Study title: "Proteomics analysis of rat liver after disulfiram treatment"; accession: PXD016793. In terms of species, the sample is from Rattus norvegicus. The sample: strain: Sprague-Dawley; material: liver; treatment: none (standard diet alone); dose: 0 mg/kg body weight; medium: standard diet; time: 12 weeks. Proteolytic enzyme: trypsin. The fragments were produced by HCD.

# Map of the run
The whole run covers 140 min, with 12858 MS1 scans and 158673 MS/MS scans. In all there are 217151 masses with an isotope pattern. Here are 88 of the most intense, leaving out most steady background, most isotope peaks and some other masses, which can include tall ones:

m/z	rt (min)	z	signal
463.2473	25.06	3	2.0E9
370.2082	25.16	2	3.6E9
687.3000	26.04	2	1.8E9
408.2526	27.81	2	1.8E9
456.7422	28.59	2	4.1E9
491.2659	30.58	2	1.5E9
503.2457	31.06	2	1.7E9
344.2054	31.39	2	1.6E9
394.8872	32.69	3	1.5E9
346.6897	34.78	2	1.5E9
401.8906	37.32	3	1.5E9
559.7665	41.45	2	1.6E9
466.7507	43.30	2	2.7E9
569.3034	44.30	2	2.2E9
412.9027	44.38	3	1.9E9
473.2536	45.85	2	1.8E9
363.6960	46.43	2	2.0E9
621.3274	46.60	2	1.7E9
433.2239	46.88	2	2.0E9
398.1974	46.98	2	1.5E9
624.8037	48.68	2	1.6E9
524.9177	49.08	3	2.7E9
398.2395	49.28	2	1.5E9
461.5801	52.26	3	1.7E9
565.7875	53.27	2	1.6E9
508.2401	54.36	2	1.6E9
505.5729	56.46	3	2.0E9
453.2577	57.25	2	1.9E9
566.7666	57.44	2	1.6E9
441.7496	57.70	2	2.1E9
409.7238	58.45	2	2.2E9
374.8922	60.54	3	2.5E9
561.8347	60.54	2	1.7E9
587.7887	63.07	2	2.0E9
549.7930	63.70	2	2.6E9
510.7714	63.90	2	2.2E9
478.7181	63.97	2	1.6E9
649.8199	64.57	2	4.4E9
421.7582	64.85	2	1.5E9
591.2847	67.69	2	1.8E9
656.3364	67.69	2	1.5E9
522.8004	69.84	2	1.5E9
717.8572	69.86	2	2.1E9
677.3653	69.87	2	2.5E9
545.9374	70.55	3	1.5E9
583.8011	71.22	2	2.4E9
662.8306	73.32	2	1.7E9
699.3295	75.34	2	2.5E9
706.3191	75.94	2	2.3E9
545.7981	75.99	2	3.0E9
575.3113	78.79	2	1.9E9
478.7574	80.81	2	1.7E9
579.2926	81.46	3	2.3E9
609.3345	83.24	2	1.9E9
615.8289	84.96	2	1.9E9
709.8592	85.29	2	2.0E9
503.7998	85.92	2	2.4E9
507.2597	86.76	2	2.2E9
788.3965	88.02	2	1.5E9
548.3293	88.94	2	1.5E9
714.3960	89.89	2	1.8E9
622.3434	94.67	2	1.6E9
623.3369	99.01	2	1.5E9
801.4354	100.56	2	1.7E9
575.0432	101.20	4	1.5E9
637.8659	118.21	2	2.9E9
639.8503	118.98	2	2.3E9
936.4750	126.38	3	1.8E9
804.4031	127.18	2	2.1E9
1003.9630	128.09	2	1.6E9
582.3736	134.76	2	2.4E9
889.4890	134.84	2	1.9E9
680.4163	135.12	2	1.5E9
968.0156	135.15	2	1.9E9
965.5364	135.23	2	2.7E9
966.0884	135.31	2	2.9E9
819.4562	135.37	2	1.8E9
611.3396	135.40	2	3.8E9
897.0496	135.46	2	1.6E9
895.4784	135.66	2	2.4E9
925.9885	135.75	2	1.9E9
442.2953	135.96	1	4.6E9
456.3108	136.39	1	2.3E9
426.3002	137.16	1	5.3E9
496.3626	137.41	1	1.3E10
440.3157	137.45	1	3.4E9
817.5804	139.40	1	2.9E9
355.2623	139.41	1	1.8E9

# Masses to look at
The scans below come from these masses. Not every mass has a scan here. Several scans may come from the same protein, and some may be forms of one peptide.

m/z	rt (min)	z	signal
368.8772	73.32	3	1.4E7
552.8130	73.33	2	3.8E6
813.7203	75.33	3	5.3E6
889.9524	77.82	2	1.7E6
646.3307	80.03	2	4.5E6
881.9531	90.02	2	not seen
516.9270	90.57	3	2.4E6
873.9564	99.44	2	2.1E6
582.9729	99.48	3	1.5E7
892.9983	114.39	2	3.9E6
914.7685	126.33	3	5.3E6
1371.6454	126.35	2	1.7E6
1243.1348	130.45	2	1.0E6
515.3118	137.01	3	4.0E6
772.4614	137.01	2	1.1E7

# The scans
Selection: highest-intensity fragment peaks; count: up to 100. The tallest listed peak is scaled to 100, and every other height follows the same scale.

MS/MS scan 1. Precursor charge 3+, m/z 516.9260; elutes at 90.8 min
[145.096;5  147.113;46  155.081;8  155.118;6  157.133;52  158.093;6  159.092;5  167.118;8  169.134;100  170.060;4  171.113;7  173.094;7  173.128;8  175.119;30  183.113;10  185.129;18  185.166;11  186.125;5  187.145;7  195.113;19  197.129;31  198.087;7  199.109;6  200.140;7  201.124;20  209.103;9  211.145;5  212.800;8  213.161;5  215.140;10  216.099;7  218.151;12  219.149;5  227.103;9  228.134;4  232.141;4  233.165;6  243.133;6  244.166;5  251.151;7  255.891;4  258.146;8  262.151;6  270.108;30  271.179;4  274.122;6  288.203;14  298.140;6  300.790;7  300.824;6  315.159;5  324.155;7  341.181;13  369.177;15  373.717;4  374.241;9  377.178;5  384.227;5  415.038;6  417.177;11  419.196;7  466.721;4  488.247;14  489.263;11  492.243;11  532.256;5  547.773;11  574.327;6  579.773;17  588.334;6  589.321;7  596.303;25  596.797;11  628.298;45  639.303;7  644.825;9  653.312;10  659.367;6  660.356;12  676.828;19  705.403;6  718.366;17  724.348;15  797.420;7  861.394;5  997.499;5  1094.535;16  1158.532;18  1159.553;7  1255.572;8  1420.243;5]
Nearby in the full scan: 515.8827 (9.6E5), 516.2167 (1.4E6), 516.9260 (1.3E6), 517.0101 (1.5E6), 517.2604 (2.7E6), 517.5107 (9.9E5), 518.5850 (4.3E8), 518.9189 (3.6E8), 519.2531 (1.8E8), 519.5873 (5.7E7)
Top hit: PVPPPEAHASM[Oxidation]MLR
How sure: favoured
Alternative assignments: PVPPPEAHASMM[Oxidation]LR, outside chance
Peak labels for the first candidate: 158.093 (y1-NH3) | 169.134 (a2) | 175.119 (y1) | 197.129 (b2) | 271.179 (y2-NH3) | 288.203 (y2) | 298.140 (internal-PEA) | 324.155 (internal-PPE) | 466.721 (y8++) | 492.243 (b10++) | 547.773 (y10-CH4SO++) | 579.773 (y10++) | 596.303 (y11-CH4SO++) | 628.298 (y11++) | 644.825 (y12-CH4SO++) | 653.312 (y5) | 676.828 (y12++) | 724.348 (y6) | 861.394 (y7) | 1094.535 (y10-CH4SO) | 1158.532 (y10)

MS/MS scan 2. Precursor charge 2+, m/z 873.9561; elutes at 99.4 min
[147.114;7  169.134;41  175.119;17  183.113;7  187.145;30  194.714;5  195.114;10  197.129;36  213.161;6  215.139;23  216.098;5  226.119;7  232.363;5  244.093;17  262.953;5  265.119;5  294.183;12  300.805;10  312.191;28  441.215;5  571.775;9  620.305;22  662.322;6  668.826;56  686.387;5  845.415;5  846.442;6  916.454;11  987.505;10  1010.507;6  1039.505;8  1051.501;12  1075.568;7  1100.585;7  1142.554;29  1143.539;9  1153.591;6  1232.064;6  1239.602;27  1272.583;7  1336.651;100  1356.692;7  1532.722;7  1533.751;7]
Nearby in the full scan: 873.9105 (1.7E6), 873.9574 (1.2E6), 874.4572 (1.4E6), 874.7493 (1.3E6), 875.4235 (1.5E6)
Top hit: TLPVPPPEAHASMMLR
How sure: secure
Peak labels: 175.119 (y1) | 187.145 (a2) | 195.114 (internal-PP) | 197.129 (b2-H2O) | 215.139 (b2) | 294.183 (b3-H2O) | 312.191 (b3) | 571.775 (y10++) | 620.305 (y11++) | 668.826 (y12++) | 845.415 (y7) | 916.454 (y8) | 1142.554 (y10) | 1239.602 (y11) | 1336.651 (y12)

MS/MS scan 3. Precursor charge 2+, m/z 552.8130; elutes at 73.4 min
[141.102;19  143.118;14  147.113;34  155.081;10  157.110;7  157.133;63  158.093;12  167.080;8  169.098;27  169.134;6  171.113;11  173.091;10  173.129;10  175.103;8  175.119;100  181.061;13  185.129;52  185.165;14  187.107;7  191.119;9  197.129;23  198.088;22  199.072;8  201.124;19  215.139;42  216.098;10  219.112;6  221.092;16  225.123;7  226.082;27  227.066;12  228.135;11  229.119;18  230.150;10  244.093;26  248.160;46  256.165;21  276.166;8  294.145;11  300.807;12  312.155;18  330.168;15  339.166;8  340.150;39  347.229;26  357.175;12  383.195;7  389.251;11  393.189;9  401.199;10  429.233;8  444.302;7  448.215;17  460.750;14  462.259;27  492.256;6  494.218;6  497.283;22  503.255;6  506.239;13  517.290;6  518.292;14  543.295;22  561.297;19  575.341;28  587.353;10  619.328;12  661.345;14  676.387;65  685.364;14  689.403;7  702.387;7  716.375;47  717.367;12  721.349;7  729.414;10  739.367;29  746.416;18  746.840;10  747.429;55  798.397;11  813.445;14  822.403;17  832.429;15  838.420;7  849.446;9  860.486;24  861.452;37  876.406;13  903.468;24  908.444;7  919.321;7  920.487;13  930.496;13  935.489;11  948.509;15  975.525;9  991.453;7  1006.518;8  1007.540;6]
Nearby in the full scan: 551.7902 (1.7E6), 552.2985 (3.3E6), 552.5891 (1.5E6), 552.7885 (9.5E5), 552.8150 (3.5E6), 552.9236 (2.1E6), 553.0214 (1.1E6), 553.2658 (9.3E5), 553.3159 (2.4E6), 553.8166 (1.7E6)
Top hit: ALAFEELRR
How sure: secure
Peak labels: 157.133 (a2) | 158.093 (y1-NH3) | 175.119 (y1) | 185.129 (b2) | 256.165 (b3) | 444.302 (y3) | 460.750 (y7++) | 517.290 (y8++) | 685.364 (y5-NH3) | 702.387 (y5) | 832.429 (y6-NH3) | 849.446 (y6) | 903.468 (y7-NH3) | 920.487 (y7) | 930.496 (b8)
Further peaks fit a co-eluting peptide: QDLATLDVTK, charge 2, m/z 552.30; its peaks: 147.113 (y1) | 244.093 (b2) | 248.160 (y2) | 347.229 (y3) | 357.175 (b3) | 575.341 (y5) | 676.387 (y6) | 975.525 (y9)

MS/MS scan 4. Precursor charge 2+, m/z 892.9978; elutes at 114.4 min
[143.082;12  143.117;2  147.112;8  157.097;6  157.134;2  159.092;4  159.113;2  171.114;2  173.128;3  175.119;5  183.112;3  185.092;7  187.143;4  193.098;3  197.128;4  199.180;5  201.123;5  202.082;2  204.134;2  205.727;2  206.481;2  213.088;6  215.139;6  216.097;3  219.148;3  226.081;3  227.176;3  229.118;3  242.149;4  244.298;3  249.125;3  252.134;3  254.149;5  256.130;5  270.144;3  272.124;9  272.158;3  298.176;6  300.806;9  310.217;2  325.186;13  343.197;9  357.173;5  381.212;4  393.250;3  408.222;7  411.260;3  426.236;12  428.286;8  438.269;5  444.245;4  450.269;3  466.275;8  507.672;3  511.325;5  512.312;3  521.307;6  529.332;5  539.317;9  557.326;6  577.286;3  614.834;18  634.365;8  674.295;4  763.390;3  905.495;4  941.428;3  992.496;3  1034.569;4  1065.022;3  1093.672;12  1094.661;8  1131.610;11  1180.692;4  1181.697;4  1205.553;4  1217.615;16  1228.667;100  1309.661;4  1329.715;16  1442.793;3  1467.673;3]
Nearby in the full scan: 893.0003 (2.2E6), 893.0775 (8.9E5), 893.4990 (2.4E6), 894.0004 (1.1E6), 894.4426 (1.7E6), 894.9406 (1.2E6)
Top hit: AGLTLTPPEGTLPAPPPR
How sure: secure
Peak labels: 143.117 (internal-GL-CO) | 171.114 (internal-GL) | 175.119 (y1) | 187.143 (internal-LT-CO) | 197.128 (internal-LT-H2O) | 215.139 (internal-LT) | 242.149 (b3) | 254.149 (internal-GLT-H2O) | 272.158 (internal-GLT) | 325.186 (b4-H2O) | 343.197 (b4) | 438.269 (b5-H2O) | 466.275 (y4) | 529.332 (a6) | 539.317 (b6-H2O) | 557.326 (b6) | 614.834 (y12++) | 634.365 (y6) | 1034.569 (y10) | 1131.610 (y11) | 1228.667 (y12) | 1329.715 (y13) | 1442.793 (y14)

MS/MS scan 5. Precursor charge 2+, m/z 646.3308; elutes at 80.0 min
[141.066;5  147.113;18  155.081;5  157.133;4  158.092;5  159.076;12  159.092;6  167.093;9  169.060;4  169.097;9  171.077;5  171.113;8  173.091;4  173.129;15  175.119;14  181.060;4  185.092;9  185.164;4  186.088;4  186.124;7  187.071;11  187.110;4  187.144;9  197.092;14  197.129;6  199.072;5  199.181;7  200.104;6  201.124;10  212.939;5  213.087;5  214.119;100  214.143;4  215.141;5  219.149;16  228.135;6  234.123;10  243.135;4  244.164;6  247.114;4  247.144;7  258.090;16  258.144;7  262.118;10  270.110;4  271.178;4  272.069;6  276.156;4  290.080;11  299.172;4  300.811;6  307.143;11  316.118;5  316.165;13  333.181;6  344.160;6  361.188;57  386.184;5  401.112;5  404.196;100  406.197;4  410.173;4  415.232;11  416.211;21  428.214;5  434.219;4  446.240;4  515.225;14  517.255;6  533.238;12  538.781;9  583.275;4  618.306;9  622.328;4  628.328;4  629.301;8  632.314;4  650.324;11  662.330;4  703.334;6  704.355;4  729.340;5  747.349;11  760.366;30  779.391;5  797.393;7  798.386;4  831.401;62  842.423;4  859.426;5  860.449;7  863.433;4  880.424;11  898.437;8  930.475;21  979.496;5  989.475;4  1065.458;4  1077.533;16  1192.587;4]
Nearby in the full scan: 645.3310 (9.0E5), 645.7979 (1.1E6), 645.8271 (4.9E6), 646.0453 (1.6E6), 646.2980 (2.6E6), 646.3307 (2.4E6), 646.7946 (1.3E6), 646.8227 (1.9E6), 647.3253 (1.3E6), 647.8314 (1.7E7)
Top hit: VNFVAGAVEPC[Carbamidomethyl]K isolated at M+1
How sure: secure
Peak labels: 147.113 (y1) | 171.113 (internal-VA) | 186.124 (a2) | 197.092 (b2-NH3) | 200.104 (internal-AGA) | 214.119 (b2) | 219.149 (internal-FV-CO) | 228.135 (internal-VAG) | 234.123 (internal-NF-CO) | 247.144 (internal-FV) | 258.090 (internal-PC[Carbamidomethyl]) | 262.118 (internal-NF) | 299.172 (internal-VAGA) | 307.143 (y2) | 344.160 (b3-NH3) | 361.188 (b3) | 386.184 (y3-H2O) | 404.196 (y3) | 416.211 (y8++) | 515.225 (y4-H2O) | 533.238 (y4) | 632.314 (y5) | 760.366 (y7) | 831.401 (y8) | 930.475 (y9) | 1077.533 (y10)

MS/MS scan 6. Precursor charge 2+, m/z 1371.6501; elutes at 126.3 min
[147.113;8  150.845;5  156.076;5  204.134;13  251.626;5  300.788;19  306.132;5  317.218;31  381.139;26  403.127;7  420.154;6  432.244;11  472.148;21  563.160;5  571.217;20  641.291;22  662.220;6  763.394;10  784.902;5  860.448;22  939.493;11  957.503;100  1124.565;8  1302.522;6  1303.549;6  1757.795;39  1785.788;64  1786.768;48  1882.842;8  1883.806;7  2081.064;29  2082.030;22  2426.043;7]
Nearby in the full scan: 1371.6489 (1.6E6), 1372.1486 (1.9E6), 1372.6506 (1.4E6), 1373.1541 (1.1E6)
Top hit: [Acetyl]-AEC[Carbamidomethyl]C[Carbamidomethyl]VPVC[Carbamidomethyl]QRPIC[Carbamidomethyl]IPPPYADLGK
How sure: secure
Peak labels: 147.113 (y1) | 204.134 (y2) | 317.218 (y3) | 403.127 (b3) | 432.244 (y4) | 563.160 (b4) | 641.291 (internal-PPPYAD) | 662.220 (b5) | 763.394 (y7) | 860.448 (y8) | 939.493 (y9-H2O) | 957.503 (y9) | 1757.795 (a14) | 1785.788 (b14) | 1882.842 (b15) | 2081.064 (y18)

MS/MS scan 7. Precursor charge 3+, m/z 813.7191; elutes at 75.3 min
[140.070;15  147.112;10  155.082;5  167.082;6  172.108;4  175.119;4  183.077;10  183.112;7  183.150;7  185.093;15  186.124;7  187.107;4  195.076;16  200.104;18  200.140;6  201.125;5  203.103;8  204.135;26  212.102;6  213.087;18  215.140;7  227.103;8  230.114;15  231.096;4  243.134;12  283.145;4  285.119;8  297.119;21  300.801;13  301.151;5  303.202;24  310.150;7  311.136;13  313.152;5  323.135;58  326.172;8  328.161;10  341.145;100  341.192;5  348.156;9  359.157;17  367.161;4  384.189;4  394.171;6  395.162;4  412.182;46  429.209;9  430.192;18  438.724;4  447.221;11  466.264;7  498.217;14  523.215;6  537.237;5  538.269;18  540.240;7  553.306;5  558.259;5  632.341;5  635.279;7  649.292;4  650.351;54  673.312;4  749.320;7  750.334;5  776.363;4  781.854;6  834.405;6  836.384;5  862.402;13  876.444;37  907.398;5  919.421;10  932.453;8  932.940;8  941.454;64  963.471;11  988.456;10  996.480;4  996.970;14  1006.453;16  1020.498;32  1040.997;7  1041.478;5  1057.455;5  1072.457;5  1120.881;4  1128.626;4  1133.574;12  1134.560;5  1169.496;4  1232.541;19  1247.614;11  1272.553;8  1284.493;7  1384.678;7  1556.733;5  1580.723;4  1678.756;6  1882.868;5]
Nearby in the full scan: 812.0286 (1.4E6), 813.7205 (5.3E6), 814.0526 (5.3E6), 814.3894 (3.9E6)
Top hit: ETQAQPLDGDHNLGSPEPSYVGK
How sure: secure
Peak labels: 147.112 (y1) | 167.082 (internal-SP-H2O) | 172.108 (internal-QA-CO) | 185.093 (internal-SP) | 186.124 (y2-H2O) | 187.107 (y2-NH3) | 200.104 (internal-QA) | 203.103 (a2) | 204.135 (y2) | 212.102 (internal-TQ-H2O) | 213.087 (b2-H2O) | 227.103 (internal-PE) | 230.114 (internal-TQ) | 231.096 (b2) | 301.151 (internal-TQA) | 303.202 (y3) | 326.172 (internal-PLD) | 328.161 (internal-QAQ) | 341.145 (b3-H2O) | 348.156 (internal-PSY) | 359.157 (b3) | 412.182 (b4-H2O) | 429.209 (internal-TQAQ) | 430.192 (b4) | 438.724 (y8++) | 447.221 (internal-PSYV) | 466.264 (y4) | 498.217 (internal-PLDGD) | 540.240 (b5-H2O) | 553.306 (y5) | 558.259 (b5) | 632.341 (y6-H2O) | 635.279 (internal-PLDGDH) | 650.351 (y6) | 836.384 (y16++) | 876.444 (y8) | 932.453 (y18-H2O++) | 932.940 (y18-NH3++) | 941.454 (y18++) | 963.471 (y9) | 996.480 (y19-H2O++) | 996.970 (y19-NH3++) | 1020.498 (y10) | 1040.997 (y20++) | 1133.574 (y11) | 1247.614 (y12) | 1384.678 (y13) | 1556.733 (y15)

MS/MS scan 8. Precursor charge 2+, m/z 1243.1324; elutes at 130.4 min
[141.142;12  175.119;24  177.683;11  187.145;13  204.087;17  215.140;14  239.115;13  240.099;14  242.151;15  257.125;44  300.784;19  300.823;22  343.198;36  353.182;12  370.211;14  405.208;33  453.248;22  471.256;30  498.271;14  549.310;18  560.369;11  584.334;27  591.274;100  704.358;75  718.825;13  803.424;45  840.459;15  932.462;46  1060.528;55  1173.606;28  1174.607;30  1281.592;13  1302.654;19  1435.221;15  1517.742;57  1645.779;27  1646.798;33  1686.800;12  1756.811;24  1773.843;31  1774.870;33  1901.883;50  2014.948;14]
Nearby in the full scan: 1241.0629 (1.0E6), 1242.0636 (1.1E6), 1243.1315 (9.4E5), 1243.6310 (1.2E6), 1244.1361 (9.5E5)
Top hit: TLQQLQQQSQELQEVLGETER
How sure: secure
Peak labels: 175.119 (y1) | 187.145 (a2) | 215.140 (b2) | 242.151 (internal-LQ) | 257.125 (internal-QQ) | 343.198 (b3) | 370.211 (internal-LQQ) | 405.208 (y3) | 453.248 (b4-H2O) | 471.256 (b4) | 584.334 (b5) | 591.274 (y5) | 704.358 (y6) | 803.424 (y7) | 840.459 (b7) | 932.462 (y8) | 1060.528 (y9) | 1173.606 (y10) | 1174.607 (y10 13C) | 1302.654 (y11) | 1517.742 (y13) | 1645.779 (y14) | 1756.811 (y15-NH3) | 1773.843 (y15)

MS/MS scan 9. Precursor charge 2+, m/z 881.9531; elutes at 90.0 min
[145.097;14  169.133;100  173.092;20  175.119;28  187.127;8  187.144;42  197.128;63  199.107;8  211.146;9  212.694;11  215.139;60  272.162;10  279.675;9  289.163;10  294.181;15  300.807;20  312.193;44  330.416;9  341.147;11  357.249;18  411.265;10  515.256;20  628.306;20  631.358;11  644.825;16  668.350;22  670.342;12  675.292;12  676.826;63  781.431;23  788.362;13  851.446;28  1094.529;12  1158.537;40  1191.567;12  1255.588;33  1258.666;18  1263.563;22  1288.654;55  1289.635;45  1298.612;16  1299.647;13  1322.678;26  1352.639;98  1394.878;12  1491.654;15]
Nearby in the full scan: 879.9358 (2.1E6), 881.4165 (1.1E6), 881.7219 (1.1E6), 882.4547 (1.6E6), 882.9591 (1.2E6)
Against scan 2, the neutral mass is about 15.99 Da heavier. Shared peaks include scan 2's b2, b3 and y1. Moved by the same mass, divided by the ion's charge: scan 2's y10 to 1158.537, y11 to 1255.588, y11++ to 628.306, y12 to 1352.639, y12++ to 676.826.
Top hit: TLPVPPPEAHASM[Oxidation]MLR
How sure: uncertain
Alternative assignments: TLPVPPPEAHASMM[Oxidation]LR, uncertain
Peak labels for the first candidate: 175.119 (y1) | 187.144 (a2) | 197.128 (b2-H2O) | 211.146 (internal-LP) | 215.139 (b2) | 294.181 (b3-H2O) | 312.193 (b3) | 411.265 (b4) | 628.306 (y11++) | 644.825 (y12-CH4SO++) | 676.826 (y12++) | 1158.537 (y10) | 1255.588 (y11) | 1288.654 (y12-CH4SO) | 1352.639 (y12)

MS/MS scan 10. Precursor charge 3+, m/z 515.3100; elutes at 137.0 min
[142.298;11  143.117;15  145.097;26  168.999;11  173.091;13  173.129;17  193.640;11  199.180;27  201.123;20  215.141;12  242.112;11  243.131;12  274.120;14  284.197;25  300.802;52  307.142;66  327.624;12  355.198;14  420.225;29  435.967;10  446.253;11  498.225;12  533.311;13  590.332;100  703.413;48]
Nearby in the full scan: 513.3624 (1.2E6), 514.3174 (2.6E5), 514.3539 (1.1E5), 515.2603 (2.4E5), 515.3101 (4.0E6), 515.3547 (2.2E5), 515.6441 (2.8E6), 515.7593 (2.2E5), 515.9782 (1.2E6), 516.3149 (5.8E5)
Top hit: ATSLLLEILGLLC[Carbamidomethyl]K
How sure: probable
Peak labels: 145.097 (a2) | 173.091 (b2) | 173.129 (internal-SL-CO) | 201.123 (internal-SL) | 242.112 (b3-H2O) | 243.131 (internal-LE) | 274.120 (internal-LC[Carbamidomethyl]) | 284.197 (internal-ILG) | 307.142 (y2) | 355.198 (b4-H2O) | 420.225 (y3) | 533.311 (y4) | 590.332 (y5) | 703.413 (y6)

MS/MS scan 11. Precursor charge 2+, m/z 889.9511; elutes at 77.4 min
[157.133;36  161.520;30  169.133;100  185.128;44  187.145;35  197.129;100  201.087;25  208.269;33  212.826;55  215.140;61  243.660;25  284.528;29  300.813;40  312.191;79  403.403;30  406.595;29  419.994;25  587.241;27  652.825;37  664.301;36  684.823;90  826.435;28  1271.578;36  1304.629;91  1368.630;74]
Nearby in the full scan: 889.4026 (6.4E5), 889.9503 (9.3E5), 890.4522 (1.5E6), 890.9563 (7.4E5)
Compared with scan 2, the neutral mass is about 31.99 Da heavier. Shared peaks include scan 2's b2 and b3. Shifted by that mass, divided by the ion's charge: scan 2's y11 to 1271.578, y12 to 1368.630, y12++ to 684.823.
Top hit: TLPVPPPEAHASM[Oxidation]M[Oxidation]LR
How sure: probable
Peak labels: 187.145 (a2) | 197.129 (b2-H2O) | 215.140 (b2) | 312.191 (b3) | 652.825 (y12-CH4SO++) | 684.823 (y12++) | 1271.578 (y11) | 1368.630 (y12)

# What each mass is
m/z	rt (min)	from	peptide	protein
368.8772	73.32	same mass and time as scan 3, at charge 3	ALAFEELRR	Eif4g1
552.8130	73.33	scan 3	ALAFEELRR	Eif4g1
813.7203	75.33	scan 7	ETQAQPLDGDHNLGSPEPSYVGK	Pex16
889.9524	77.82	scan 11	TLPVPPPEAHASM[Oxidation]M[Oxidation]LR	Gstt2
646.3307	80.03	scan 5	VNFVAGAVEPC[Carbamidomethyl]K isolated at M+1	Tcirg1
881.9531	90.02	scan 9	TLPVPPPEAHASM[Oxidation]MLR (site uncertain)	Gstt2
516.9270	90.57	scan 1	PVPPPEAHASM[Oxidation]MLR (site uncertain)	Gstt2
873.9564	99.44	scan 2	TLPVPPPEAHASMMLR	Gstt2
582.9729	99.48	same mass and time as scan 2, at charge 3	TLPVPPPEAHASMMLR	Gstt2
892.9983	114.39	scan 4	AGLTLTPPEGTLPAPPPR	Tcirg1
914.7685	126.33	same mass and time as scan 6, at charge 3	[Acetyl]-AEC[Carbamidomethyl]C[Carbamidomethyl]VPVC[Carbamidomethyl]QRPIC[Carbamidomethyl]IPPPYADLGK	Vdac2
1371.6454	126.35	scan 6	[Acetyl]-AEC[Carbamidomethyl]C[Carbamidomethyl]VPVC[Carbamidomethyl]QRPIC[Carbamidomethyl]IPPPYADLGK	Vdac2
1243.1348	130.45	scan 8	TLQQLQQQSQELQEVLGETER	Tcirg1
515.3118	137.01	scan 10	ATSLLLEILGLLC[Carbamidomethyl]K	Eif4g1
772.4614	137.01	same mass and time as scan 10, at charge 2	ATSLLLEILGLLC[Carbamidomethyl]K	Eif4g1

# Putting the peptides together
- Scans 1, 2, 9 and 11: 2 peptides of Glutathione S-transferase theta-2 (Gstt2, P30713). These scans cover residues 224-239 of its 244 residues.
- Scans 3 and 10: 2 peptides of Eukaryotic translation initiation factor 4 gamma 1 (Eif4g1, D3ZU13). These scans cover residues 1371-1384 and 1436-1444 of its 1599 residues.
- Scans 4, 5 and 8: 3 peptides of V-type proton ATPase subunit a (Tcirg1, A0A8I5ZND3). These scans cover residues 78-95, 171-182 and 260-280 of its 837 residues.